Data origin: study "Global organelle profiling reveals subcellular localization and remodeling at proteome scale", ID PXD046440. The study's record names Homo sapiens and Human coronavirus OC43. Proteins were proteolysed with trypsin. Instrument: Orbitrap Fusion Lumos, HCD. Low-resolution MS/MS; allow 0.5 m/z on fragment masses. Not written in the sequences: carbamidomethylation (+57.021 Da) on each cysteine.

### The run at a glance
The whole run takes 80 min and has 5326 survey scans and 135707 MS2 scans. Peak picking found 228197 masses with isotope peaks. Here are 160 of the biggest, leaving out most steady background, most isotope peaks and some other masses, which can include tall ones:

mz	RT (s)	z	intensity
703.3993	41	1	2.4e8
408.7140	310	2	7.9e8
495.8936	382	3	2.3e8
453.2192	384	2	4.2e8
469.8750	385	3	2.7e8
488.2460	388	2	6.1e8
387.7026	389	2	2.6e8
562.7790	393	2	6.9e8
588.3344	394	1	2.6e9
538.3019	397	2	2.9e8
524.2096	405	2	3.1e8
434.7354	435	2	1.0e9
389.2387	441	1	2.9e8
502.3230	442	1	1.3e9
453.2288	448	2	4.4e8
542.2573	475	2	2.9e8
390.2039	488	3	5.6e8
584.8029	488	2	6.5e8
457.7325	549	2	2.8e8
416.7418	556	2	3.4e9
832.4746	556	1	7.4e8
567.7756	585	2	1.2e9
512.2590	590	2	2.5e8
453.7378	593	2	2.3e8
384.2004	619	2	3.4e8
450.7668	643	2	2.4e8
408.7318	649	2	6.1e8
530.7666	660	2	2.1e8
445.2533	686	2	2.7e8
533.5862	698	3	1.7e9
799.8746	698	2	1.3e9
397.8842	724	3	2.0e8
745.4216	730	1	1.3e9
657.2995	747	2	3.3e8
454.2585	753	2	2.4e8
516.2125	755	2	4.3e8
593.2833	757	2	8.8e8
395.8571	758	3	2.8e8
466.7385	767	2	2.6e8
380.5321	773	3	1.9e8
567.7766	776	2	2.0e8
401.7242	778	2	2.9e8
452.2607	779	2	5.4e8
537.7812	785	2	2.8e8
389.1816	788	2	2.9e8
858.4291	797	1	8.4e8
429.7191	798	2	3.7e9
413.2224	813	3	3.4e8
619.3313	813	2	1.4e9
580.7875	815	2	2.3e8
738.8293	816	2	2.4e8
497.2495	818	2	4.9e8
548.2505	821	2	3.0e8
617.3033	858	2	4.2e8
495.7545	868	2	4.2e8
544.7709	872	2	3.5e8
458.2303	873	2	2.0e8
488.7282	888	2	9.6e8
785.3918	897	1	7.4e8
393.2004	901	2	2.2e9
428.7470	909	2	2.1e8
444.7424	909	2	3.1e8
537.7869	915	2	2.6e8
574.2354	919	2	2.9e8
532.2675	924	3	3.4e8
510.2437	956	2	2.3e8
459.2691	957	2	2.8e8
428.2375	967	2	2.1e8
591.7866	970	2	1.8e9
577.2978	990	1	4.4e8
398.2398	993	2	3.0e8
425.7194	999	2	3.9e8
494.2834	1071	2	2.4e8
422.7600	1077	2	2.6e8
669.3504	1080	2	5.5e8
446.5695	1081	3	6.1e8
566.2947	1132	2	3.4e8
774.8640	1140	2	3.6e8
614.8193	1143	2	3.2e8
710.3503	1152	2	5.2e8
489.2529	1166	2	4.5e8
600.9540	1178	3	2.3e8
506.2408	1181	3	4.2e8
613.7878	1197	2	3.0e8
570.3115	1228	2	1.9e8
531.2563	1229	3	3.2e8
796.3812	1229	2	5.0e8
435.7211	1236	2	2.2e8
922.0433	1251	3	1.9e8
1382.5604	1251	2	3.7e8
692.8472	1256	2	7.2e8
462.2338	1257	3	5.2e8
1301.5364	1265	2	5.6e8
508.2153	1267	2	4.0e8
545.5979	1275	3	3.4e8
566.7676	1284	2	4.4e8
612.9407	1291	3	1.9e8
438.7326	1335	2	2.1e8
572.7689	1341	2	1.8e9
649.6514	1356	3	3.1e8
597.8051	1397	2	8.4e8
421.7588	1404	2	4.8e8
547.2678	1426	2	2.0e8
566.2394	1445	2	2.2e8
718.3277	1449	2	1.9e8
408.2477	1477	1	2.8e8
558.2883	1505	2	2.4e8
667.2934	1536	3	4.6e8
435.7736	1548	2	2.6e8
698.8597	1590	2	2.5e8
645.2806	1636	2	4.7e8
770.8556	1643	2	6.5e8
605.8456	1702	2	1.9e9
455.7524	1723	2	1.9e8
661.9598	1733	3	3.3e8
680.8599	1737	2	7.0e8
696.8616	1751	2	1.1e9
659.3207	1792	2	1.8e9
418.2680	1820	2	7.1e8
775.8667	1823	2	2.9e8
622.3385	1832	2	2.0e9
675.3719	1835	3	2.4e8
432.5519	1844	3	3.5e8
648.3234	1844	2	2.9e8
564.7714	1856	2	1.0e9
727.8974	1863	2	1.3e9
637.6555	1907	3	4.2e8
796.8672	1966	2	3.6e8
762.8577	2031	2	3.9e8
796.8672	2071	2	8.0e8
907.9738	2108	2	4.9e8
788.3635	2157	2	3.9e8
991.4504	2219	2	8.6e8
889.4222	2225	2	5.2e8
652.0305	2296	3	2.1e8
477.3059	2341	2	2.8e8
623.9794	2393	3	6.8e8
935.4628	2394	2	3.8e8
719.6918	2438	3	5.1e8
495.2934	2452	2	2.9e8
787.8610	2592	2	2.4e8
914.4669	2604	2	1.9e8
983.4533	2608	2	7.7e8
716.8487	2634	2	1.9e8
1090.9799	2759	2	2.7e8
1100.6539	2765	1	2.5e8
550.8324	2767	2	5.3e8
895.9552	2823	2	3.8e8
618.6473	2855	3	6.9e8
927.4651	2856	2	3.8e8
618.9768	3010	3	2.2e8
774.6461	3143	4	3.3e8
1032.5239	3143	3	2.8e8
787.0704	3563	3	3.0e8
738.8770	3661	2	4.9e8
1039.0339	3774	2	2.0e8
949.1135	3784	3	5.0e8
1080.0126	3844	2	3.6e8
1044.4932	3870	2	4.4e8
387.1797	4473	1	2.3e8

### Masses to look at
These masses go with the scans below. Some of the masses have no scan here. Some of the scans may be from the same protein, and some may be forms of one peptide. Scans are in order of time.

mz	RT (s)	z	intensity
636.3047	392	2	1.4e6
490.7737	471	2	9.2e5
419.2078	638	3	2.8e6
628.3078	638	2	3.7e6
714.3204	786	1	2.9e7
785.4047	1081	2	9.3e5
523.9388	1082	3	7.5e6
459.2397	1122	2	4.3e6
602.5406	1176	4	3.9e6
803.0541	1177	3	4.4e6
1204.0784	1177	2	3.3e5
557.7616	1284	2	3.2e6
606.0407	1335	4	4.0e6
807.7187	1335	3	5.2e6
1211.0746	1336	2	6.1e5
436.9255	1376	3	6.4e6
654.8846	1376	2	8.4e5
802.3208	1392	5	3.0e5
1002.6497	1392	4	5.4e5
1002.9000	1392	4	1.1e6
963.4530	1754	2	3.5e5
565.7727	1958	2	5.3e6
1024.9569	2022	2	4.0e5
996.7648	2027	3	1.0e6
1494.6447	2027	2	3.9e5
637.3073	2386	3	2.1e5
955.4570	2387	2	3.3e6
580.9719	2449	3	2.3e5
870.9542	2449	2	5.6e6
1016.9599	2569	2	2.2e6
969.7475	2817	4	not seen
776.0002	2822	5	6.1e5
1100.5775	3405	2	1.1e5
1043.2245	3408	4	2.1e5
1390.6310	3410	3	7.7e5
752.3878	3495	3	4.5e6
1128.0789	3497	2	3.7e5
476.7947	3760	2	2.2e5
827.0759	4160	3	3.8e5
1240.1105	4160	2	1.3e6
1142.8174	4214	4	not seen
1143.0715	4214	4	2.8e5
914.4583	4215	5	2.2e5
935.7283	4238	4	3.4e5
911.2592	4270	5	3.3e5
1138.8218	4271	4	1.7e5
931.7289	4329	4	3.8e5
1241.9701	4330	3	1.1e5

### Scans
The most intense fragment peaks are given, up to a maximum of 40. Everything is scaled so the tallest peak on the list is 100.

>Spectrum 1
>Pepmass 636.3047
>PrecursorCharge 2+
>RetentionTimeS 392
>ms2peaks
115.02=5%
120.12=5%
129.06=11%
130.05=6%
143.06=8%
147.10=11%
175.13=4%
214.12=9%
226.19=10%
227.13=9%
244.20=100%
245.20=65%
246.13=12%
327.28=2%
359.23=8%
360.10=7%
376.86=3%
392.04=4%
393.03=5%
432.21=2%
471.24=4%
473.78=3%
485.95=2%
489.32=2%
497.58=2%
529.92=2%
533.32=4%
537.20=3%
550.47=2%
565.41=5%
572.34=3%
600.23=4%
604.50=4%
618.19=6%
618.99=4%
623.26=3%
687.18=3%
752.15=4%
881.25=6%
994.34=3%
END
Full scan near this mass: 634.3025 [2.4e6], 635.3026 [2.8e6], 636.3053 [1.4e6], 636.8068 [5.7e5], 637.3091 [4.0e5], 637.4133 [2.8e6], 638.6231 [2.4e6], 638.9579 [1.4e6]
ID: AAALEEHNAAM(ox)K 0.90
Fragment annotation:
147.10: y1
687.18: y6
529.92: y9^2
565.41: y10^2
143.06: b2
214.12: b3
327.28: b4
129.06: y1-18
533.32: y5-17
115.02: a2

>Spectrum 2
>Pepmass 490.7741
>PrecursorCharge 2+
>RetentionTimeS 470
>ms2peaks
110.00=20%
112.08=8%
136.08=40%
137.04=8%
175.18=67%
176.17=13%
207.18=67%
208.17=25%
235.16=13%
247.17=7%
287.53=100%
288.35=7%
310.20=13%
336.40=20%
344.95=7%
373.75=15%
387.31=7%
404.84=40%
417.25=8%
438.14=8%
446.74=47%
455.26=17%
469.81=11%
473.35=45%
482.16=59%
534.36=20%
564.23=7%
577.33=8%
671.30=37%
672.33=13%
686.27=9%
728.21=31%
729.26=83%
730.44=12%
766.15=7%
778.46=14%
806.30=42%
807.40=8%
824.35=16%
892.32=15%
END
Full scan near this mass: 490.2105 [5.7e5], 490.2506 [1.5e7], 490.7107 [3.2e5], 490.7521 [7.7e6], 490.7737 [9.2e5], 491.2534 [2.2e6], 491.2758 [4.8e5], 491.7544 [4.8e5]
ID: TAHHFVIR 0.99
Fragment annotation:
175.18: y1
387.31: y3
534.36: y4
671.30: y5
336.40: y5^2
404.84: y6^2
310.20: b3
806.30: b7
778.46: a7
482.16: prec-18^2
110.00: imm H
672.33: y5 iso1
807.40: b7 iso1

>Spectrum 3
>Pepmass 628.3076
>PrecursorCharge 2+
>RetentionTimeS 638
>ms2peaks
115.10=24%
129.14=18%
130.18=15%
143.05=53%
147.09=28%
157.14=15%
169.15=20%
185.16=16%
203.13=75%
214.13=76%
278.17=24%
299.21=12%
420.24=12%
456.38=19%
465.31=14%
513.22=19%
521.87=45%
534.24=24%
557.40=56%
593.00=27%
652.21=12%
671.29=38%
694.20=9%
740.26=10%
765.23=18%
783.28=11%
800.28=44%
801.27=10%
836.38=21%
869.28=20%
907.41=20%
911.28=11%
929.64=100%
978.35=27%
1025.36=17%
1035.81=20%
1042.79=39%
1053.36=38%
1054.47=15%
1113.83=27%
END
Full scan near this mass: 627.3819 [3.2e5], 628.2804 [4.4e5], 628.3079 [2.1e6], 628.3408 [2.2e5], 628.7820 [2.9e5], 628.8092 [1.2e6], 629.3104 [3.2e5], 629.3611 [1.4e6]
Relative to scan 1, this peptide measures about 15.99 Da lighter. The peaks in common include scan 1's b2, b3 and y1. Shifted by that mass, divided by the ion's charge: that scan's y6 to 671.29, y9^2 to 521.87, y10^2 to 557.40.
ID: AAALEEHNAAMK 0.99
Fragment annotation:
147.09: y1
278.17: y2
420.24: y4
534.24: y5
671.29: y6
800.28: y7
929.64: y8
465.31: y8^2
521.87: y9^2
557.40: y10^2
593.00: y11^2
143.05: b2
214.13: b3
836.38: b8
907.41: b9
978.35: b10
129.14: y1-18
783.28: y7-17
1025.36: y9-17
115.10: a2
299.21: a4
456.38: b5 or y8-18^2
801.27: y7 iso1

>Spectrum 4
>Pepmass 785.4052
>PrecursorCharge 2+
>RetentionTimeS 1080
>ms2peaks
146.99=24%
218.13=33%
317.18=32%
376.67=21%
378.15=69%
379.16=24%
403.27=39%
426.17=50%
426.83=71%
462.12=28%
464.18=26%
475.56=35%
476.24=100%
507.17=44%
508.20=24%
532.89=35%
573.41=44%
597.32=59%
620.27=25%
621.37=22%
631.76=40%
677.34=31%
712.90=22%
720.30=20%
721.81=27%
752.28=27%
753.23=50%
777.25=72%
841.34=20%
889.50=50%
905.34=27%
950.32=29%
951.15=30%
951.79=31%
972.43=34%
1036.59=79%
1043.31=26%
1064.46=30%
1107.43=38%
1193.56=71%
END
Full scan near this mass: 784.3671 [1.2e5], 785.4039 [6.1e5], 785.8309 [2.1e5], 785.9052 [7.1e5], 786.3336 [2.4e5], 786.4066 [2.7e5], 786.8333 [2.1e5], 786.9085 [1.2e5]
ID: RLETHDVVIECAK 0.99
Fragment annotation:
146.99: y1
218.13: y2
378.15: y3
507.17: y4
752.28: b6
376.67: b6^2
426.17: b7^2
950.32: b8
620.27: y5 or b5-17
777.25: prec-17^2
379.16: y3 iso1

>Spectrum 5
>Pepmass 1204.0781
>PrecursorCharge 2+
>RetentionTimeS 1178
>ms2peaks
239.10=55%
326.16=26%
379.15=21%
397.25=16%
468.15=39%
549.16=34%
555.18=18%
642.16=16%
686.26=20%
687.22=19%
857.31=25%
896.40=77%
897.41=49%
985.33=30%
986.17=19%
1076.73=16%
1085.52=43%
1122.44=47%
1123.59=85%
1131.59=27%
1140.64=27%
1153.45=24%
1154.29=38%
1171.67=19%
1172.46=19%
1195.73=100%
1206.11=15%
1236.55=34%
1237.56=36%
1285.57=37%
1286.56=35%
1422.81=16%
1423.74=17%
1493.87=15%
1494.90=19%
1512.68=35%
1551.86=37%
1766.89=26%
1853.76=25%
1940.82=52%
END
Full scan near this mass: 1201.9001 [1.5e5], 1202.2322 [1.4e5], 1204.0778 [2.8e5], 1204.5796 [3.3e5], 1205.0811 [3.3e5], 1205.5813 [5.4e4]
ID: THSAASSSQGASVNPEPLHSSLDK 0.99
Fragment annotation:
549.16: y5
686.26: y6
896.40: y8
1122.44: y10
1236.55: y11
1422.81: y13
1493.87: y14
1085.52: y22^2
239.10: b2
326.16: b3
397.25: b4
468.15: b5
555.18: b6
642.16: b7
857.31: b9
985.33: b11
1171.67: b13
1285.57: b14
379.15: b4-18
1153.45: b13-18 or y23^2
897.41: y8 iso1
986.17: b11 iso1
1286.56: b14 iso1
1423.74: y13 iso1

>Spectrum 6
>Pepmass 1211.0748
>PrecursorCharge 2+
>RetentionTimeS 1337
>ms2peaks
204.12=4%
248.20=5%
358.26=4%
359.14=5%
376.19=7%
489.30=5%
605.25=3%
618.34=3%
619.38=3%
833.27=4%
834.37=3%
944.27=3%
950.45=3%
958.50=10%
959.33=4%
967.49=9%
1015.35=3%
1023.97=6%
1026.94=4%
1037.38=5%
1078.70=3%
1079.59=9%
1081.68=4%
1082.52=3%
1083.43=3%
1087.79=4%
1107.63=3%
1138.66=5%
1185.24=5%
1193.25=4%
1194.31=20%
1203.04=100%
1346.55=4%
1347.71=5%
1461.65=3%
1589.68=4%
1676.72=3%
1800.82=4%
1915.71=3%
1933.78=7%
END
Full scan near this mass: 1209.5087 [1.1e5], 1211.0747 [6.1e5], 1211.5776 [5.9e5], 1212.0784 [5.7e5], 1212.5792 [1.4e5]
ID: QLQHDREEFYNQSQELQTK 0.90
Fragment annotation:
248.20: y2
376.19: y3
618.34: y5
833.27: y7
1026.94: y16^2
1346.55: b10
358.26: y3-18
359.14: y3-17
605.25: b5-17
1915.71: b15-17
1203.04: prec-17^2

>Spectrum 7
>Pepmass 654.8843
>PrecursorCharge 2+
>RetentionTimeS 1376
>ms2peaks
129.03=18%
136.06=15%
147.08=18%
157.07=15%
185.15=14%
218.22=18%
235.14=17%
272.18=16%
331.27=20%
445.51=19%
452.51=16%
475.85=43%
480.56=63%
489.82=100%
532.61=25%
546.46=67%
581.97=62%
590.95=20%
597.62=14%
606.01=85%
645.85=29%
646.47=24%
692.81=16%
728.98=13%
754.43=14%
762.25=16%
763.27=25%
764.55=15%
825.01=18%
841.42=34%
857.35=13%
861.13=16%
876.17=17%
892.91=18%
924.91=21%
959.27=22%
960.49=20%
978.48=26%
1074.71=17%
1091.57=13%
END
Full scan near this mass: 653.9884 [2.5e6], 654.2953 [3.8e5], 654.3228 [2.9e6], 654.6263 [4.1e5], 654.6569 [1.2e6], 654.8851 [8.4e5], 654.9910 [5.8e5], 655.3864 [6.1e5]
ID: RILELESHLAK 0.98
Fragment annotation:
147.08: y1
218.22: y2
331.27: y3
754.43: b6
841.42: b7
978.48: b8
489.82: b8^2
1091.57: b9
546.46: b9^2
581.97: b10^2
129.03: y1-18 or a1
645.85: prec-18^2

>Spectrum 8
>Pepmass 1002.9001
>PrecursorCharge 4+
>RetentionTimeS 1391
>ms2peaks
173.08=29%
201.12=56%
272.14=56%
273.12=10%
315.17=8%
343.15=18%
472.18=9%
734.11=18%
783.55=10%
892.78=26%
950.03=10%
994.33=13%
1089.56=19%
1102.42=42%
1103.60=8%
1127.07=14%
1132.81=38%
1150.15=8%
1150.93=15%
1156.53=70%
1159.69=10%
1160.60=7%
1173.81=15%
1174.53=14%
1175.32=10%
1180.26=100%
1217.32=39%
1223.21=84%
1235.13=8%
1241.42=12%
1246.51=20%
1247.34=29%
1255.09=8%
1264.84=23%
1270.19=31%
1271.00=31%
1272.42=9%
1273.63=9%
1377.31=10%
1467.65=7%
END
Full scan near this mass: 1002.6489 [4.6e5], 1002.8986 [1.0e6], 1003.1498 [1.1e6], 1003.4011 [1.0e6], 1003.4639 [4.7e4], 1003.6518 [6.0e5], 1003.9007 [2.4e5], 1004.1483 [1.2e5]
ID: AEAAEAAEERLDCCNDGCSDSMVGHNEEASGHNGETK at M+1 0.45 or AEAAEAAEERLDCCNDGCSDSMVGHNEEASGHN(deam)GETK 0.35 or AEAAEAAEERLDCCNDGCSDSMVGHN(deam)EEASGHNGETK 0.05
The extra dalton could be deamidation or an isotope peak.
Fragment annotation (top candidate):
1272.42: y12
734.11: y14^2
783.55: y15^2
892.78: y17^2
950.03: y18^2
1102.42: y21^2
1159.69: y22^2
994.33: y27^3
1246.51: y34^3
1270.19: y35^3
201.12: b2
272.14: b3
343.15: b4
472.18: b5
1156.53: b21^2
173.08: a2
315.17: a4
1089.56: b30^3 or y29^3
1150.93: y22-17^2 or y22-18^2
1173.81: y32-18^3 or y32-17^3

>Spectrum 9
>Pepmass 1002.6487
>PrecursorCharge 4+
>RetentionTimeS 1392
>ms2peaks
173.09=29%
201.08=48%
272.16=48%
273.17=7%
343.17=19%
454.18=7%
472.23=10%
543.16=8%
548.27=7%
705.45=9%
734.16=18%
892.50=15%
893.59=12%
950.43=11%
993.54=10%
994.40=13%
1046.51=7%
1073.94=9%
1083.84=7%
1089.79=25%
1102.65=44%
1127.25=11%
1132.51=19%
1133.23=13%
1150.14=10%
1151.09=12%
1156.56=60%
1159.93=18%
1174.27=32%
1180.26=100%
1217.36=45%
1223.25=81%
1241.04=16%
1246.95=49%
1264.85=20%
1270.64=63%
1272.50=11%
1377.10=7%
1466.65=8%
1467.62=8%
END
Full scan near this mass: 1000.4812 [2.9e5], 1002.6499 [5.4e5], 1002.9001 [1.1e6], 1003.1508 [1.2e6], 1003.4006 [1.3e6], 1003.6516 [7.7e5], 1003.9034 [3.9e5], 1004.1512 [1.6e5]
ID: AEAAEAAEERLDCCNDGCSDSMVGHNEEASGHNGETK 0.99
Fragment annotation:
548.27: y5
1272.50: y12
705.45: y13^2
1466.65: y14
734.16: y14^2
892.50: y17^2
993.54: y19^2
1159.93: y22^2
1132.51: y30^3
201.08: b2
272.16: b3
343.17: b4
472.23: b5
543.16: b6
1156.56: b21^2
454.18: b5-18
173.09: a2
1467.62: y14 iso1

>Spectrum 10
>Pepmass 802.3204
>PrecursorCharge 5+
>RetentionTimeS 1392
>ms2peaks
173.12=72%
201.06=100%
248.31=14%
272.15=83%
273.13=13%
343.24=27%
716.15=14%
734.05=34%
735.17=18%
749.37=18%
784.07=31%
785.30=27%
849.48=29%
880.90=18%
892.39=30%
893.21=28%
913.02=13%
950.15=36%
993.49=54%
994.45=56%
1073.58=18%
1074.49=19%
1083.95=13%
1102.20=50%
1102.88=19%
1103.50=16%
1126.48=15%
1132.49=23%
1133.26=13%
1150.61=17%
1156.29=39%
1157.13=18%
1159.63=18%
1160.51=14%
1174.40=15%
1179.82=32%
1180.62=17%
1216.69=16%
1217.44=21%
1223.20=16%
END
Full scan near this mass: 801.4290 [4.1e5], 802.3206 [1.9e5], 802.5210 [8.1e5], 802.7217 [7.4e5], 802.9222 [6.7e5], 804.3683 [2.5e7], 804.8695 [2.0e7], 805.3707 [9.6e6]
Same neutral mass as scan 9, at another charge and at about the same time. The peaks in common include that scan's b2, b3, b4, y14^2, y17^2, y19^2, y22^2 and y30^3.
ID: AEAAEAAEERLDCCNDGCSDSMVGHNEEASGHNGETK 0.90
Fragment annotation:
248.31: y2
734.05: y14^2
892.39: y17^2
950.15: y18^2
993.49: y19^2
1073.58: y20^2
716.15: y20^3
1102.20: y21^2
1159.63: y22^2
1216.69: y23^2
994.45: y27^3
1132.49: y30^3
1179.82: y32^3
201.06: b2
272.15: b3
343.24: b4
913.02: b25^3
1150.61: y22-18^2
173.12: a2

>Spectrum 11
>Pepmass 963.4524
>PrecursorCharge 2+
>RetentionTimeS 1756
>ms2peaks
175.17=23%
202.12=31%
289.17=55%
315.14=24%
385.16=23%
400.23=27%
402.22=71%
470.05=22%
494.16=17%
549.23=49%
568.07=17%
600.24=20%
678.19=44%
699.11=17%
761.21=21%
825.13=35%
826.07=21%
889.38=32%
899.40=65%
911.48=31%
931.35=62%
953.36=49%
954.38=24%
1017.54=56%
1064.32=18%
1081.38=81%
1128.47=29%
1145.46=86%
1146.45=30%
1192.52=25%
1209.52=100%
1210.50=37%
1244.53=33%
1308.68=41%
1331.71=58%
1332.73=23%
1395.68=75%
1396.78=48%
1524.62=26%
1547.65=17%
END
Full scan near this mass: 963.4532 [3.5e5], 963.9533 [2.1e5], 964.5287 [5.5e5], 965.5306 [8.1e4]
ID: LSNSESVQQQM(ox)EFLNR 0.99
Fragment annotation:
175.17: y1
289.17: y2
549.23: y4
678.19: y5
825.13: y6
953.36: y7
1081.38: y8
1209.52: y9
1308.68: y10
1395.68: y11
315.14: b3
1064.32: y8-17
1192.52: y9-17
600.24: b6-18
699.11: b7-18
385.16: b4-17 or y3-17
402.22: y3 or b4
1524.62: y12 or b13
826.07: y6 iso1
1210.50: y9 iso1
1396.78: y11 iso1

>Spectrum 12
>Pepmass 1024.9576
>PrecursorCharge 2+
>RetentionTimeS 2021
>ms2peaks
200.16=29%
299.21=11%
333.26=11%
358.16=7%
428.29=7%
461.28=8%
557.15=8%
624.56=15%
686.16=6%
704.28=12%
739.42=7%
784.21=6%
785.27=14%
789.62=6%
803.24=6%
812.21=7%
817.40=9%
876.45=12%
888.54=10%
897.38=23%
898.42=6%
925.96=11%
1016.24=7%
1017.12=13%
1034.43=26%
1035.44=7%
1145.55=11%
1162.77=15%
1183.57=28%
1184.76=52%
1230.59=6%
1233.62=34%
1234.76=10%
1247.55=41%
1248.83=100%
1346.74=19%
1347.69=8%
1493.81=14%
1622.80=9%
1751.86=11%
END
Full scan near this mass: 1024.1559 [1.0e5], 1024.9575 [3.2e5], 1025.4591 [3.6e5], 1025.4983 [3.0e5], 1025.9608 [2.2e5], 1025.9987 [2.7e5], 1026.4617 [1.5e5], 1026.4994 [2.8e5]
ID: GNTEEDGVPSTSPM(ox)EVLDR 0.60
Fragment annotation:
1247.55: y11
624.56: y11^2
1346.74: y12
1230.59: y11-17
686.16: b7-17
784.21: b8-18
785.27: b8-17
1016.24: prec-18^2
1347.69: y12 iso1

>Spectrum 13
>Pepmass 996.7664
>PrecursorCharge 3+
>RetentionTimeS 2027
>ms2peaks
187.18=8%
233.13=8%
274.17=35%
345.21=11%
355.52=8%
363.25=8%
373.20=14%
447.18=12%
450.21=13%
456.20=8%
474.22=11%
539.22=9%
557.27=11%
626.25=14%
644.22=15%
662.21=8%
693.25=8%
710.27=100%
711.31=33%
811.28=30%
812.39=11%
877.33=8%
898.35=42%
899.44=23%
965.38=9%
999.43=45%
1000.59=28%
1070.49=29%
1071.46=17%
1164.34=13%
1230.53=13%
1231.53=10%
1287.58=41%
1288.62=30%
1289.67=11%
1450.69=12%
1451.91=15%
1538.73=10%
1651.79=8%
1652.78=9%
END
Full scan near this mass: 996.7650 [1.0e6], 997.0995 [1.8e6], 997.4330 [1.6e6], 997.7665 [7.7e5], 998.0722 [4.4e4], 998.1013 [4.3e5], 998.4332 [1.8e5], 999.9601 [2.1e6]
ID: SADVTTSPYADTQNSYGCATSTPYSTSR 0.99
Fragment annotation:
363.25: y3
450.21: y4
710.27: y6
355.52: y6^2
811.28: y7
898.35: y8
999.43: y9
1070.49: y10
1230.53: y11
1287.58: y12
1450.69: y13
1651.79: y15
1164.34: y21^2
274.17: b3
373.20: b4
187.18: b4^2
474.22: b5
662.21: b7
1538.73: b15
693.25: y6-17
456.20: b5-18
557.27: b6-18
965.38: a10
345.21: y3-18 or a4
644.22: b7-18 or y12^2
711.31: y6 iso1
812.39: y7 iso1
899.44: y8 iso1
1000.59: y9 iso1
1071.46: y10 iso1
1231.53: y11 iso1
1288.62: y12 iso1
1652.78: y15 iso1

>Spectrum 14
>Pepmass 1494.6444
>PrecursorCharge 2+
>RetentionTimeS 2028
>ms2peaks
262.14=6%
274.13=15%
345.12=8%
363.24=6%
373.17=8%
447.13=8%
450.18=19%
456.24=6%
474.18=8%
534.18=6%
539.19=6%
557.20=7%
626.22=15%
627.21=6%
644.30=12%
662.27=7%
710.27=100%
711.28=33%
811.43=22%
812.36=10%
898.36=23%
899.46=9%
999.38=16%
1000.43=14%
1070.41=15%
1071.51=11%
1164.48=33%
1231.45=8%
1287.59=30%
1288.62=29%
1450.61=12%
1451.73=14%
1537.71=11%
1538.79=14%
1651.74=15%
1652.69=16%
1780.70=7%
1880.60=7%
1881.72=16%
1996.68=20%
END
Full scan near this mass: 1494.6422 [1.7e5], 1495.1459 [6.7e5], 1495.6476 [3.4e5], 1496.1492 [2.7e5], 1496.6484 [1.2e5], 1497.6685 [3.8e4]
Same neutral mass as scan 13, at another charge and at about the same time. The peaks in common include scan 13's y7, y8, y9, y10, y12, y13, y15 and y21^2.
ID: SADVTTSPYADTQNSYGCATSTPYSTSR 0.99
Fragment annotation:
262.14: y2
363.24: y3
450.18: y4
710.27: y6
811.43: y7
898.36: y8
999.38: y9
1070.41: y10
1287.59: y12
1450.61: y13
1537.71: y14
1651.74: y15
1880.60: y17
1164.48: y21^2
274.13: b3
373.17: b4
474.18: b5
662.27: b7
1451.73: b14
1538.79: b15
456.24: b5-18
557.20: b6-18
644.30: b7-18
711.28: y6 iso1
812.36: y7 iso1
899.46: y8 iso1
1071.51: y10 iso1
1288.62: y12 iso1
1652.69: y15 iso1

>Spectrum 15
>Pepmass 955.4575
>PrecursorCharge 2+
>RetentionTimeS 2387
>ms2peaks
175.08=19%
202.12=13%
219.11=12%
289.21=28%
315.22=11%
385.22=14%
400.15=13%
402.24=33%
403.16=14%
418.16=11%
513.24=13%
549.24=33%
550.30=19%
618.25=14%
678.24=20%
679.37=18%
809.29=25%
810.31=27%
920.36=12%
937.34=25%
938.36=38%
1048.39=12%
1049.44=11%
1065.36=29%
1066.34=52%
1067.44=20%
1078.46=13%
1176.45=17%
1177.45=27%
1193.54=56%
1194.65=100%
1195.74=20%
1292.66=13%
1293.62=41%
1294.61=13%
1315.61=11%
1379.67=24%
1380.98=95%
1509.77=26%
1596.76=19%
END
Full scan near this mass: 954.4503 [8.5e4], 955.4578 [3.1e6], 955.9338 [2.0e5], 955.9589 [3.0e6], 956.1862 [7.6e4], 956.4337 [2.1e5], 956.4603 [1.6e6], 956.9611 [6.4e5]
Against scan 11, this peptide measures about 15.99 Da lighter. The peaks in common include scan 11's b3, y1, y2, y4 and y5. Moved by the same mass: that scan's y6 to 809.29, y7 to 937.34, y8 to 1065.36, y9 to 1193.54, y10 to 1292.66.
ID: LSNSESVQQQMEFLNR 0.99
Fragment annotation:
175.08: y1
289.21: y2
549.24: y4
678.24: y5
809.29: y6
937.34: y7
1065.36: y8
1193.54: y9
1292.66: y10
1379.67: y11
315.22: b3
618.25: b6
920.36: y7-17
1048.39: y8-17
1176.45: y9-17
513.24: b5-18
385.22: b4-17 or y3-17
402.24: y3 or b4

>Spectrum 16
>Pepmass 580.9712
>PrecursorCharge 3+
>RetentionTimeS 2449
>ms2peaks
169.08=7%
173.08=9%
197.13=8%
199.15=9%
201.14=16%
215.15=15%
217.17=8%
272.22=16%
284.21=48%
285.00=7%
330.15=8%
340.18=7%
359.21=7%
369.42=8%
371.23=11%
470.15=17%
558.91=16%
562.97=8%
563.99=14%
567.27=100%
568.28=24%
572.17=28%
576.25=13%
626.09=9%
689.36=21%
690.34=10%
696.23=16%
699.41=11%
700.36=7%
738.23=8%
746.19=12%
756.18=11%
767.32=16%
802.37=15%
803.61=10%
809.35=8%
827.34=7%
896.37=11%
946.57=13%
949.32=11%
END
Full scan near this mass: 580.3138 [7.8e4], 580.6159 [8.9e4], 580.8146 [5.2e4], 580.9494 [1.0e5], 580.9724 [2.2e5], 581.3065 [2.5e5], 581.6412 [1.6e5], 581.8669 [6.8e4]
ID: ELSEITTAEAEPVVPR 0.99
Fragment annotation:
371.23: y3
470.15: y4
567.27: y5
284.21: y5^2
696.23: y6
767.32: y7
896.37: y8
330.15: b3
572.17: b5
576.25: y11-18^2
756.18: b7-18
827.34: b8-18
568.28: y5 iso1

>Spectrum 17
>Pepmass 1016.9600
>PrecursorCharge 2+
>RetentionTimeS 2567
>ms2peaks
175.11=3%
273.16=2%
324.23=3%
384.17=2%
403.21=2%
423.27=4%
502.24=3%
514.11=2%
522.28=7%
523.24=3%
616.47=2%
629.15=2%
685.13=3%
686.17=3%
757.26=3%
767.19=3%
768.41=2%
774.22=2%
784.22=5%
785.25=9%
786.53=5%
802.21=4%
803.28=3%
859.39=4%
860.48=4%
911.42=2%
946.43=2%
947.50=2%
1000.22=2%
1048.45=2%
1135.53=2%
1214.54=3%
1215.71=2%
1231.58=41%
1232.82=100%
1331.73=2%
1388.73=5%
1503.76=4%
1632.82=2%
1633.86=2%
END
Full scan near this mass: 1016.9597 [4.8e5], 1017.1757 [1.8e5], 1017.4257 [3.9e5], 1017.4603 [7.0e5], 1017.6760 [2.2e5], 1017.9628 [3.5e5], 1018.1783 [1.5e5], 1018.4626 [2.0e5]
ID: GNTEEDGVPSTSPMEVLDR 0.90
Fragment annotation:
175.11: y1
403.21: y3
502.24: y4
859.39: y7
946.43: y8
1231.58: y11
802.21: b8
1214.54: y11-17
384.17: b4-18
514.11: b5-17
629.15: b6-17
685.13: b7-18
686.17: b7-17
784.22: b8-18
785.25: b8-17
1215.71: y11-17 iso1

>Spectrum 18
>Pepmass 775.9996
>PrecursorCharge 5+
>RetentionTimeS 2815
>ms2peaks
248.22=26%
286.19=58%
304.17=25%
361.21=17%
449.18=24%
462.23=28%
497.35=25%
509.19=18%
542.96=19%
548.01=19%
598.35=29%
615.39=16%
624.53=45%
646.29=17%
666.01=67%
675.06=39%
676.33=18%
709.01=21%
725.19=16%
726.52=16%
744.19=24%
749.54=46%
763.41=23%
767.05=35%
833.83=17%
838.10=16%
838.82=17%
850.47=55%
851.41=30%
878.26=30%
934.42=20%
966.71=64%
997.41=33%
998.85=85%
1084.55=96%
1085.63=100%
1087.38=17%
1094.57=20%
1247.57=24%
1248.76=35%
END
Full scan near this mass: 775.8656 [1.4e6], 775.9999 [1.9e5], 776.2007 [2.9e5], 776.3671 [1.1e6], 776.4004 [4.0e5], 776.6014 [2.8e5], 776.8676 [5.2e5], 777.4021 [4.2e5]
ID: GTPLGTPATSPPPAPLCHSDDYVHISLPQATVTPPRK 0.60
Fragment annotation:
497.35: y4
598.35: y5
997.41: y9
1094.57: y10
548.01: y10^2
709.01: y19^3
998.85: y27^3
624.53: b7
509.19: b6-18

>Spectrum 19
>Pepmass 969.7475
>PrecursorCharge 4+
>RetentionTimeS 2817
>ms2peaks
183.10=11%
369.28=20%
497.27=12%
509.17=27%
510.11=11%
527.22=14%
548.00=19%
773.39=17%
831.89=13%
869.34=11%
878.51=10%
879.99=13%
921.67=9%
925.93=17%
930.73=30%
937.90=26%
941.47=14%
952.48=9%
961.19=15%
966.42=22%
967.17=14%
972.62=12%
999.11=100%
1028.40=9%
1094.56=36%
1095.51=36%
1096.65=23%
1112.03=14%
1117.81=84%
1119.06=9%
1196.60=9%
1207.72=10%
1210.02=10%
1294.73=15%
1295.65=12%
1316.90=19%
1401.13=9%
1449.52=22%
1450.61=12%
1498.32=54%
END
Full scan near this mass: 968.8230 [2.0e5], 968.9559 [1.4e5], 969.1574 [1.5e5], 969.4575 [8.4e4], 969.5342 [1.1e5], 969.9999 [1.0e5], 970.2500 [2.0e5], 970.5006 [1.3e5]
ID: GTPLGTPATSPPPAPLCHSDDYVHISLPQATVTPPRK 0.90
Fragment annotation:
497.27: y4
869.34: y8
1094.56: y10
548.00: y10^2
1207.72: y11
1294.73: y12
966.42: y26^3
369.28: b4
527.22: b6
509.17: b6-18
510.11: b6-18 iso1
1295.65: y12 iso1

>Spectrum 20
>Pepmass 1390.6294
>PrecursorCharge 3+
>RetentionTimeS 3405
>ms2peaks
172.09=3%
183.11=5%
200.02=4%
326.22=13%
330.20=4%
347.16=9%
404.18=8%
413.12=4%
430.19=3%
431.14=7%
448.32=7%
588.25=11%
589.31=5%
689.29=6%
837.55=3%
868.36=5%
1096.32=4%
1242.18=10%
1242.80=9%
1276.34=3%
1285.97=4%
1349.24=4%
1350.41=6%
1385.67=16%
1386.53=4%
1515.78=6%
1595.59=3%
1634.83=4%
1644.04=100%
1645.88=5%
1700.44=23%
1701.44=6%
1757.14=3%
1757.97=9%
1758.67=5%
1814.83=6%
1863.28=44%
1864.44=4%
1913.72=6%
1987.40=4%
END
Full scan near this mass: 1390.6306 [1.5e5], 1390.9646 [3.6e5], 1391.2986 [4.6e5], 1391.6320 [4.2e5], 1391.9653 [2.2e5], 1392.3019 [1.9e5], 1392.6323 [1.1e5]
ID: QAFTPIDLPCGSADESPAGDRECQTSLETSIFTPSPCK 0.60
Fragment annotation:
404.18: y3
588.25: y5
689.29: y6
1349.24: y24^2
200.02: b2
347.16: b3
448.32: b4
183.11: b2-17
430.19: b4-18
431.14: b4-17
868.36: b8-18
172.09: a2
589.31: y5 iso1

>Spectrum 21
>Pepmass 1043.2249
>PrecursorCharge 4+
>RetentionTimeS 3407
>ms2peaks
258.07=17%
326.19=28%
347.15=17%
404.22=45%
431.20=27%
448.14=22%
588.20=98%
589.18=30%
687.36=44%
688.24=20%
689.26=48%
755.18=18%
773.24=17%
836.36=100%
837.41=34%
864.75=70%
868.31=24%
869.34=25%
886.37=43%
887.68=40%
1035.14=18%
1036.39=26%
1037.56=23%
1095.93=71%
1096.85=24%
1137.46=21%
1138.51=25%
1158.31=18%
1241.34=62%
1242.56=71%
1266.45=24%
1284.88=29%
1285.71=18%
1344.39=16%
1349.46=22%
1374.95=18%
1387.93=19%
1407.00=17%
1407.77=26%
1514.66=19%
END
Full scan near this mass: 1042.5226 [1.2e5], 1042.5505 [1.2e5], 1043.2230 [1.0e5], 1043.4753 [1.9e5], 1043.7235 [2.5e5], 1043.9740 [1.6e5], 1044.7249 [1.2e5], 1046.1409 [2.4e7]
ID: QAFTPIDLPCGSADESPAGDRECQTSLETSIFTPSPCK 0.90
Fragment annotation:
404.22: y3
588.20: y5
689.26: y6
836.36: y7
1036.39: y9
1137.46: y10
1266.45: y11
1241.34: y22^2
1284.88: y23^2
1349.46: y24^2
1407.00: y25^2
1514.66: y28^2
347.15: b3
448.14: b4
773.24: b7
886.37: b8
1158.31: b22^2
431.20: b4-17
868.31: b8-18
869.34: b8-17
589.18: y5 iso1
837.41: y7 iso1

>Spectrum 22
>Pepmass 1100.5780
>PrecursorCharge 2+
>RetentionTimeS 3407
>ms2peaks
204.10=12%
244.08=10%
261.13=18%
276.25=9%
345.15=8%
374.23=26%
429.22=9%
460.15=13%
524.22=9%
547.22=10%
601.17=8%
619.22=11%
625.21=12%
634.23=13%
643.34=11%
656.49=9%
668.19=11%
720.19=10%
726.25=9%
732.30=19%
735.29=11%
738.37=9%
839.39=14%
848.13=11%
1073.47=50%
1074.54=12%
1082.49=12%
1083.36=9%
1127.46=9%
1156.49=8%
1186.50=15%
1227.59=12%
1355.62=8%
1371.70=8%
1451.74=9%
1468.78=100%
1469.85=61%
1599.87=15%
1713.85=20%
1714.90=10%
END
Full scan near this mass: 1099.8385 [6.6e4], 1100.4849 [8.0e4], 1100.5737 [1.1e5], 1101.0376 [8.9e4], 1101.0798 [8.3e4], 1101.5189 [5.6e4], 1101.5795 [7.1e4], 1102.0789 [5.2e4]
ID: LM(ox)LLNMPGQLPQTLSSPSTR 0.99
Fragment annotation:
276.25: y2
460.15: y4
547.22: y5
634.23: y6
1073.47: y10
1186.50: y11
1371.70: y13
1468.78: y14
735.29: y14^2
1599.87: y15
1713.85: y16
261.13: b2
374.23: b3
601.17: b5
732.30: b6
1127.46: b10
345.15: y3-18
1451.74: y14-17
1074.54: y10 iso1
1469.85: y14 iso1
1714.90: y16 iso1

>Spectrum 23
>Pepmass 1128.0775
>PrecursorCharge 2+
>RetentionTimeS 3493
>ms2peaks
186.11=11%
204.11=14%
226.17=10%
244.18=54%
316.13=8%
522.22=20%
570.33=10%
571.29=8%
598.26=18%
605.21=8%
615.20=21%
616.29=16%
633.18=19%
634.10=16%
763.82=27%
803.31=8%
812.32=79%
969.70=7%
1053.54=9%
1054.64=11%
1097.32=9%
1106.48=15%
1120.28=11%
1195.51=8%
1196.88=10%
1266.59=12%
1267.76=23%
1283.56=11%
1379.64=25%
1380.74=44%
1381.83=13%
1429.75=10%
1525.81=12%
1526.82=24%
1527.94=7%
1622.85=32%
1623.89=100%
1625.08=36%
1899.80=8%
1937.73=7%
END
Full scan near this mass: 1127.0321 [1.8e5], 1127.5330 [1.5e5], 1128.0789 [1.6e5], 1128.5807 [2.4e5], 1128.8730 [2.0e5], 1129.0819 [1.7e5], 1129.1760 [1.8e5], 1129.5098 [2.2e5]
ID: VGFGSGQPPPYDHLFEVALPK 0.90
Fragment annotation:
244.18: y2
803.31: y7
1053.54: y9
1525.81: y13
763.82: y13^2
1622.85: y14
812.32: y14^2
633.18: b7
226.17: y2-18
615.20: b7-18
605.21: a7

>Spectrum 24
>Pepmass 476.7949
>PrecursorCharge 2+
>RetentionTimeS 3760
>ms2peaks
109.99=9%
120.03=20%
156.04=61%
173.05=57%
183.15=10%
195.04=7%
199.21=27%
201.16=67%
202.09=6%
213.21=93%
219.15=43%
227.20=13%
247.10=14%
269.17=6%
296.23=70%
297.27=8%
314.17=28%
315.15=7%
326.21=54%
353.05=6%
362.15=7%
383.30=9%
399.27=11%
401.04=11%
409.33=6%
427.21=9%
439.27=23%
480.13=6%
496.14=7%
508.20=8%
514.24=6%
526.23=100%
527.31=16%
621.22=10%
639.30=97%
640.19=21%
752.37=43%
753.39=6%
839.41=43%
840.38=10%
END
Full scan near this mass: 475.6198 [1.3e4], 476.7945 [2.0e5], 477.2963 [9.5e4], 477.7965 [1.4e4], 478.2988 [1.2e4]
ID: LSILSLLGH 0.99
Fragment annotation:
156.04: y1
213.21: y2
326.21: y3
439.27: y4
526.23: y5
639.30: y6
752.37: y7
839.41: y8
201.16: b2
314.17: b3
427.21: b4
514.24: b5
195.04: y2-18
508.20: y5-18
183.15: b2-18
296.23: b3-18
409.33: b4-18
496.14: b5-18
173.05: a2
399.27: a4
109.99: imm H
527.31: y5 iso1
640.19: y6 iso1
753.39: y7 iso1
840.38: y8 iso1

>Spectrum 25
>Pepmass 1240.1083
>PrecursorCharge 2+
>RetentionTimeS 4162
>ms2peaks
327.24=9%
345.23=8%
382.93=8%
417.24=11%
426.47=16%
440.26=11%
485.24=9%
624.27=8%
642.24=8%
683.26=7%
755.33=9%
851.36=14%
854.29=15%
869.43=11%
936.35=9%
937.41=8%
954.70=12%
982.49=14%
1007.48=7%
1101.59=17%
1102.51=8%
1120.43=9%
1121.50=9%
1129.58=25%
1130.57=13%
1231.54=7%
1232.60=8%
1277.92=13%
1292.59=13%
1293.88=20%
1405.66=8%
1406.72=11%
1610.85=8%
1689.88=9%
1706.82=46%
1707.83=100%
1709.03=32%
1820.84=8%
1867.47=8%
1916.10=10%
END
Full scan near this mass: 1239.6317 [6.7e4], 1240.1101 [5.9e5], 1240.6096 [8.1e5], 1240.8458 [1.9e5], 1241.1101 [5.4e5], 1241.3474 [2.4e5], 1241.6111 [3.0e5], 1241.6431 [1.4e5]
ID: GSVTLSDLPGFLGDLASEEDSIEK 0.90
Fragment annotation:
936.35: y8
1007.48: y9
1120.43: y10
1292.59: y12
1405.66: y13
1706.82: y16
854.29: y16^2
345.23: b4
1689.88: y16-17
327.24: b4-18
440.26: b5-18
642.24: b7-18
755.33: b8-18

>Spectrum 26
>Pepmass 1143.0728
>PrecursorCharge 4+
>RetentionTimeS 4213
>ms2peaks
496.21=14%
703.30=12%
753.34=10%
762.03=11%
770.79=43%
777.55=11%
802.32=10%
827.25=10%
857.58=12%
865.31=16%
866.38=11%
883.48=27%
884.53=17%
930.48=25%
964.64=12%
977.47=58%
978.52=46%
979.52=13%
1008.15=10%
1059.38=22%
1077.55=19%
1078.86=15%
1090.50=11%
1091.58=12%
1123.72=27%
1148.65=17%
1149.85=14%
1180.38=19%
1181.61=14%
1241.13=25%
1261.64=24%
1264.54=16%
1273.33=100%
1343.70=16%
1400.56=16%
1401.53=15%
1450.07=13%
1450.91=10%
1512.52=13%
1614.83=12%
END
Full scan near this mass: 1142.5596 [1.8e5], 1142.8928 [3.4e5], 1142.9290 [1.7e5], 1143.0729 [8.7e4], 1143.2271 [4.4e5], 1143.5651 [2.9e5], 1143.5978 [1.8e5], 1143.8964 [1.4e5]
ID: ENLNSDRGPM(ox)LVNTLVDYYLETSSQPALHILTTLQEPHDK at M+1 0.80
Fragment annotation:
496.21: y4
753.34: y6
964.64: y17^2
1008.15: y18^2
1261.64: y22^2
1400.56: y24^2
1450.07: y25^2

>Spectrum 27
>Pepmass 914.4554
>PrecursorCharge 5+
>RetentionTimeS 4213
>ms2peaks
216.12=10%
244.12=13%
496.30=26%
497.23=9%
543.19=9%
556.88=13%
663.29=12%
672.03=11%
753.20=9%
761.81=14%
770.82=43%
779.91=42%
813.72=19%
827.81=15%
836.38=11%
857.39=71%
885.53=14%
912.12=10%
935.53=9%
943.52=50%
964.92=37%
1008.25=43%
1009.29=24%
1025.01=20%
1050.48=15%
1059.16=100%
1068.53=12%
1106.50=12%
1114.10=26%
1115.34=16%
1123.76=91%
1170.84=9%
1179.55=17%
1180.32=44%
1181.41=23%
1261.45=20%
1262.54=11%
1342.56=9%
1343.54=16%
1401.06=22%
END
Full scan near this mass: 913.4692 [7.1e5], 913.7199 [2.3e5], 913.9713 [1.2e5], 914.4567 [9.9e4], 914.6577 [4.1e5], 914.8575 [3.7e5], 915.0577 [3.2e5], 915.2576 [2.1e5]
ID: ENLNSDRGPM(ox)LVNTLVDYYLETSSQPALHILTTLQEPHDK 0.90
Fragment annotation:
496.30: y4
753.20: y6
1068.53: y9
857.39: y15^2
964.92: y17^2
1008.25: y18^2
1179.55: y21^2
1261.45: y22^2
244.12: b2
1342.56: b12
672.03: b12^2
836.38: b15^2
885.53: b16^2
1106.50: b19^2
1050.48: y9-18
1114.10: y20-18^2
1170.84: y21-18^2
216.12: a2
497.23: y4 iso1

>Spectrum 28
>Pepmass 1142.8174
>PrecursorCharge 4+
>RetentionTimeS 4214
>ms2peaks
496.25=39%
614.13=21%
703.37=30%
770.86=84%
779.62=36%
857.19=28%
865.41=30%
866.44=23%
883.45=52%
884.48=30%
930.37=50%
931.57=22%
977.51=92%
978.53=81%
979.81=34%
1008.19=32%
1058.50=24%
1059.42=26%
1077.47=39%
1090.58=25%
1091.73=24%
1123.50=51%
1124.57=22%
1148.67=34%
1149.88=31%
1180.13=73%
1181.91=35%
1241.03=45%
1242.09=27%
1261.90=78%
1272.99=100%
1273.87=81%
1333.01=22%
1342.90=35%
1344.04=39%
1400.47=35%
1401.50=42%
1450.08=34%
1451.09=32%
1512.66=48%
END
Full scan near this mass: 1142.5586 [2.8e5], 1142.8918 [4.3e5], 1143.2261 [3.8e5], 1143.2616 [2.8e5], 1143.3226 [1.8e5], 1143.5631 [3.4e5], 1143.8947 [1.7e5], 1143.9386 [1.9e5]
The same neutral mass as scan 27, in a different charge state and at about the same time. Recurring here: that scan's y4, y15^2 and y18^2.
ID: ENLNSDRGPM(ox)LVNTLVDYYLETSSQPALHILTTLQEPHDK 0.90
Fragment annotation:
496.25: y4
1181.91: y10
857.19: y15^2
1008.19: y18^2
1123.50: y20^2
1400.47: y24^2
1450.08: y25^2
779.62: b14^2
1272.99: b34^3
1342.90: b12 or y23^2

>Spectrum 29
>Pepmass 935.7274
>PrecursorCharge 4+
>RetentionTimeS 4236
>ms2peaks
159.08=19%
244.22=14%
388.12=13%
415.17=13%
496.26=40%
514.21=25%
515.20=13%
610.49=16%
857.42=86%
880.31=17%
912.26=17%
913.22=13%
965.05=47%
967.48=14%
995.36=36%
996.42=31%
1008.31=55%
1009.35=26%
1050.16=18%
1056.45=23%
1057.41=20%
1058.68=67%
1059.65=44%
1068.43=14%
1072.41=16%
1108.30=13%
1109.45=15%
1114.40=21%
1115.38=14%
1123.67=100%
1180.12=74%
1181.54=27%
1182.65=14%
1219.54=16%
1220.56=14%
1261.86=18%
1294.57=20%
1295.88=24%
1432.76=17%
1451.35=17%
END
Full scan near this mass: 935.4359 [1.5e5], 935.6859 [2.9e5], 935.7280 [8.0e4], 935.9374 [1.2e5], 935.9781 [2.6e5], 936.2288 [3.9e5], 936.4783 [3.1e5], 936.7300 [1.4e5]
Relative to scan 28, this peptide measures about 828.36 Da lighter. Shared peaks include that scan's y4, y10, y15^2 and y18^2.
ID: GPM(ox)LVNTLVDYYLETSSQPALHILTTLQEPHDK 0.90
Fragment annotation:
496.26: y4
967.48: y8
1068.43: y9
1181.54: y10
1294.57: y11
857.42: y15^2
1008.31: y18^2
1058.68: y19^2
1109.45: y29^3
415.17: b4
514.21: b5
1056.45: b10
1219.54: b11
610.49: b11^2
1182.65: y10 iso1
1220.56: b11 iso1

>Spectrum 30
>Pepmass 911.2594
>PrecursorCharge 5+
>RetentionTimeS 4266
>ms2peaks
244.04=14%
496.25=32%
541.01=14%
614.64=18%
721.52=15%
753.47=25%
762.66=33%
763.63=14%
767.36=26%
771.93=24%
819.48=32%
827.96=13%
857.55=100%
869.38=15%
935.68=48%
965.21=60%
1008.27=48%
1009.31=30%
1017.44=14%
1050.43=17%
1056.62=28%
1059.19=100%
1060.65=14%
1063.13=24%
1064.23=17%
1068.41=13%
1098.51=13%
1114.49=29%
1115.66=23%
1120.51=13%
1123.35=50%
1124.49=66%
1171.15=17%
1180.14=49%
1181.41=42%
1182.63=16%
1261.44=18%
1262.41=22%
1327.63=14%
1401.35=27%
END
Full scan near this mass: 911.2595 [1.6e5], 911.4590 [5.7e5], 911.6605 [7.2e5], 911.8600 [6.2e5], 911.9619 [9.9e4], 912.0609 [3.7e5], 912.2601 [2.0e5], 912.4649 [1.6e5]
Compared with scan 28, the neutral mass is about 15.98 Da lighter. Shared peaks include that scan's y4, y10, y18^2 and y20^2.
ID: ENLNSDRGPMLVNTLVDYYLETSSQPALHILTTLQEPHDK 0.90
Fragment annotation:
496.25: y4
753.47: y6
1068.41: y9
1181.41: y10
1008.27: y18^2
1123.35: y20^2
1261.44: y22^2
244.04: b2
1114.49: b10
614.64: b11^2
827.96: b15^2
1098.51: b19^2
1050.43: y9-18
869.38: b8-17
1115.66: b10 iso1

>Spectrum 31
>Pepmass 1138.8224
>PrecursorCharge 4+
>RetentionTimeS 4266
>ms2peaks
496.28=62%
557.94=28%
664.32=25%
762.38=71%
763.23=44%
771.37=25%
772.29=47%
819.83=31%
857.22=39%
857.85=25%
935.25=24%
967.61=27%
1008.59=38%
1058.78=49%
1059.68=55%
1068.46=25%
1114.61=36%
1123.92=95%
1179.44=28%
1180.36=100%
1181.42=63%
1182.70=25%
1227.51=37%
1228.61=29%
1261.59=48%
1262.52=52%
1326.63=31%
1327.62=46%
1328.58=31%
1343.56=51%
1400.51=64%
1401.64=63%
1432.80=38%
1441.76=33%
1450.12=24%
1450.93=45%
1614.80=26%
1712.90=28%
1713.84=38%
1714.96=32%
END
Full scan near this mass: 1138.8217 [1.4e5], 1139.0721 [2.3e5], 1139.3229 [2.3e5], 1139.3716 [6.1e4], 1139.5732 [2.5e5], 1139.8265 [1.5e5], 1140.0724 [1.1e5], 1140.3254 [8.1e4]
Same neutral mass as scan 30, in a different charge state and at about the same time. The peaks in common include scan 30's b10, y4, y9 and y22^2.
ID: ENLNSDRGPMLVNTLVDYYLETSSQPALHILTTLQEPHDK 0.90
Fragment annotation:
496.28: y4
967.61: y8
1068.46: y9
1712.90: y15
857.22: y15^2
1058.78: y19^2
1179.44: y21^2
1261.59: y22^2
1400.51: y24^2
1450.12: y25^2
1114.61: b10
557.94: b10^2
1227.51: b11
1326.63: b12
664.32: b12^2
771.37: b14^2
935.25: b17^2
1228.61: b11 iso1

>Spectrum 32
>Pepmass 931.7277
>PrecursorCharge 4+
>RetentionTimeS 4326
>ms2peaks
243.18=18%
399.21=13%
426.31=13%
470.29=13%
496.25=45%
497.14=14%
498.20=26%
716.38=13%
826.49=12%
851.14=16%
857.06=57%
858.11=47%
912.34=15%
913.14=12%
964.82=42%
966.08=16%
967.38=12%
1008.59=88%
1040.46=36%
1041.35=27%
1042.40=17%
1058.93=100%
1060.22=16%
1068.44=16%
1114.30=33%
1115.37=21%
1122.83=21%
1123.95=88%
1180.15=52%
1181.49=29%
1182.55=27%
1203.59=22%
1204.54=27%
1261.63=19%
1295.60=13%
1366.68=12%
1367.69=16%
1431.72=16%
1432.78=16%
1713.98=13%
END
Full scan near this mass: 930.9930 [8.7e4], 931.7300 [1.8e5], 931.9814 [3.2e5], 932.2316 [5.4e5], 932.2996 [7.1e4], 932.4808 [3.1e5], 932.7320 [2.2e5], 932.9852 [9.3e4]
Against scan 29, the neutral mass is about 16.00 Da lighter. Recurring here: scan 29's y4, y8, y9, y10, y15^2 and y19^2. Moved by the same mass: that scan's b5 to 498.20, b10 to 1040.46, b11 to 1203.59.
ID: GPMLVNTLVDYYLETSSQPALHILTTLQEPHDK 0.90
Fragment annotation:
496.25: y4
967.38: y8
1068.44: y9
1181.49: y10
1431.72: y12
716.38: y12^2
857.06: y15^2
964.82: y17^2
1058.93: y19^2
1122.83: y20^2
1261.63: y22^2
498.20: b5
826.49: b8
1040.46: b10
1203.59: b11
1366.68: b12
470.29: a5
399.21: y3 or b4
497.14: y4 iso1
1041.35: b10 iso1
1182.55: y10 iso1
1432.78: y12 iso1

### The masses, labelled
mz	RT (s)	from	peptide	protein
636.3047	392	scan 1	AAALEEHNAAM(ox)K	TSC1
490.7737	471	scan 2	TAHHFVIR	TSC1
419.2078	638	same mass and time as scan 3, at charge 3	AAALEEHNAAMK	TSC1
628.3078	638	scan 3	AAALEEHNAAMK	TSC1
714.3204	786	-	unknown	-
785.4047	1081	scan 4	RLETHDVVIECAK	TSC1
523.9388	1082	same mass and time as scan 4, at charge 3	RLETHDVVIECAK	TSC1
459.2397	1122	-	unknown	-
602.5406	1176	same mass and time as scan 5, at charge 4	THSAASSSQGASVNPEPLHSSLDK	TSC1
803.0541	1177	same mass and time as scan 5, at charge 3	THSAASSSQGASVNPEPLHSSLDK	TSC1
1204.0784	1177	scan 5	THSAASSSQGASVNPEPLHSSLDK	TSC1
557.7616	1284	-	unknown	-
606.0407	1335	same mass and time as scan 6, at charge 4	QLQHDREEFYNQSQELQTK	TSC1
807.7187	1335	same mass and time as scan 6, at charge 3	QLQHDREEFYNQSQELQTK	TSC1
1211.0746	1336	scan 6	QLQHDREEFYNQSQELQTK	TSC1
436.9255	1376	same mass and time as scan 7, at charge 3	RILELESHLAK	TSC1
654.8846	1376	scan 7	RILELESHLAK	TSC1
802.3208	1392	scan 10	AEAAEAAEERLDCCNDGCSDSMVGHNEEASGHNGETK	TSC1
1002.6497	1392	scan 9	AEAAEAAEERLDCCNDGCSDSMVGHNEEASGHNGETK	TSC1
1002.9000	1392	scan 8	AEAAEAAEERLDCCNDGCSDSMVGHNEEASGHNGETK at M+1 (uncertain)	TSC1
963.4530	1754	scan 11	LSNSESVQQQM(ox)EFLNR	TSC1
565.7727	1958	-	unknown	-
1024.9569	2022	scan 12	GNTEEDGVPSTSPM(ox)EVLDR (uncertain)	TSC1, if the peptide is right
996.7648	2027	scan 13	SADVTTSPYADTQNSYGCATSTPYSTSR	TSC1
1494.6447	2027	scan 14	SADVTTSPYADTQNSYGCATSTPYSTSR	TSC1
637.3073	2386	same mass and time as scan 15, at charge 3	LSNSESVQQQMEFLNR	TSC1
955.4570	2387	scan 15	LSNSESVQQQMEFLNR	TSC1
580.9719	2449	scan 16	ELSEITTAEAEPVVPR	TSC1
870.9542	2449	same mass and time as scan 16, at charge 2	ELSEITTAEAEPVVPR	TSC1
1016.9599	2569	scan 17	GNTEEDGVPSTSPMEVLDR	TSC1
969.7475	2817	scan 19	GTPLGTPATSPPPAPLCHSDDYVHISLPQATVTPPRK	TSC1
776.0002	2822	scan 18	GTPLGTPATSPPPAPLCHSDDYVHISLPQATVTPPRK (uncertain)	TSC1, if the peptide is right
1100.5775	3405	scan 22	LM(ox)LLNMPGQLPQTLSSPSTR	TSC1
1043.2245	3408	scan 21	QAFTPIDLPCGSADESPAGDRECQTSLETSIFTPSPCK	TSC1
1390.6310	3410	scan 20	QAFTPIDLPCGSADESPAGDRECQTSLETSIFTPSPCK (uncertain)	TSC1, if the peptide is right
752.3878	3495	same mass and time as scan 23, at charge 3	VGFGSGQPPPYDHLFEVALPK	TSC1
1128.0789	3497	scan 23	VGFGSGQPPPYDHLFEVALPK	TSC1
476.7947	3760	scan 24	LSILSLLGH	TSC1
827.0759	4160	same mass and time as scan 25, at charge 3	GSVTLSDLPGFLGDLASEEDSIEK	TSC1
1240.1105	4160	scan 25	GSVTLSDLPGFLGDLASEEDSIEK	TSC1
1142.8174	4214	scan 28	ENLNSDRGPM(ox)LVNTLVDYYLETSSQPALHILTTLQEPHDK	TSC1
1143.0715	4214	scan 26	ENLNSDRGPM(ox)LVNTLVDYYLETSSQPALHILTTLQEPHDK at M+1 (uncertain)	TSC1, if the peptide is right
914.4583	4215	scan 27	ENLNSDRGPM(ox)LVNTLVDYYLETSSQPALHILTTLQEPHDK	TSC1
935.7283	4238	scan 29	GPM(ox)LVNTLVDYYLETSSQPALHILTTLQEPHDK	TSC1
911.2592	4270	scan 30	ENLNSDRGPMLVNTLVDYYLETSSQPALHILTTLQEPHDK	TSC1
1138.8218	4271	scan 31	ENLNSDRGPMLVNTLVDYYLETSSQPALHILTTLQEPHDK	TSC1
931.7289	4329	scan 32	GPMLVNTLVDYYLETSSQPALHILTTLQEPHDK	TSC1
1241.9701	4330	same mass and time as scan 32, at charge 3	GPMLVNTLVDYYLETSSQPALHILTTLQEPHDK	TSC1

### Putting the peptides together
- Scans 1, 2, 3, 4, 5, 6, 7, 8, 9, 10, 11, 13, 14, 15, 16, 17, 19, 21, 22, 23, 24, 25, 27, 28, 29, 30, 31 and 32: 19 peptides of Hamartin (TSC1, Q92574). These scans cover residues 31-70, 87-95, 249-261, 289-336, 385-421, 452-475, 485-500, 519-542, 550-587, 594-622, 633-651, 726-737, 781-799, 835-850, 908-918 and 983-1019 of its 1164 residues. Scans 12, 18, 20 and 26 may belong here too.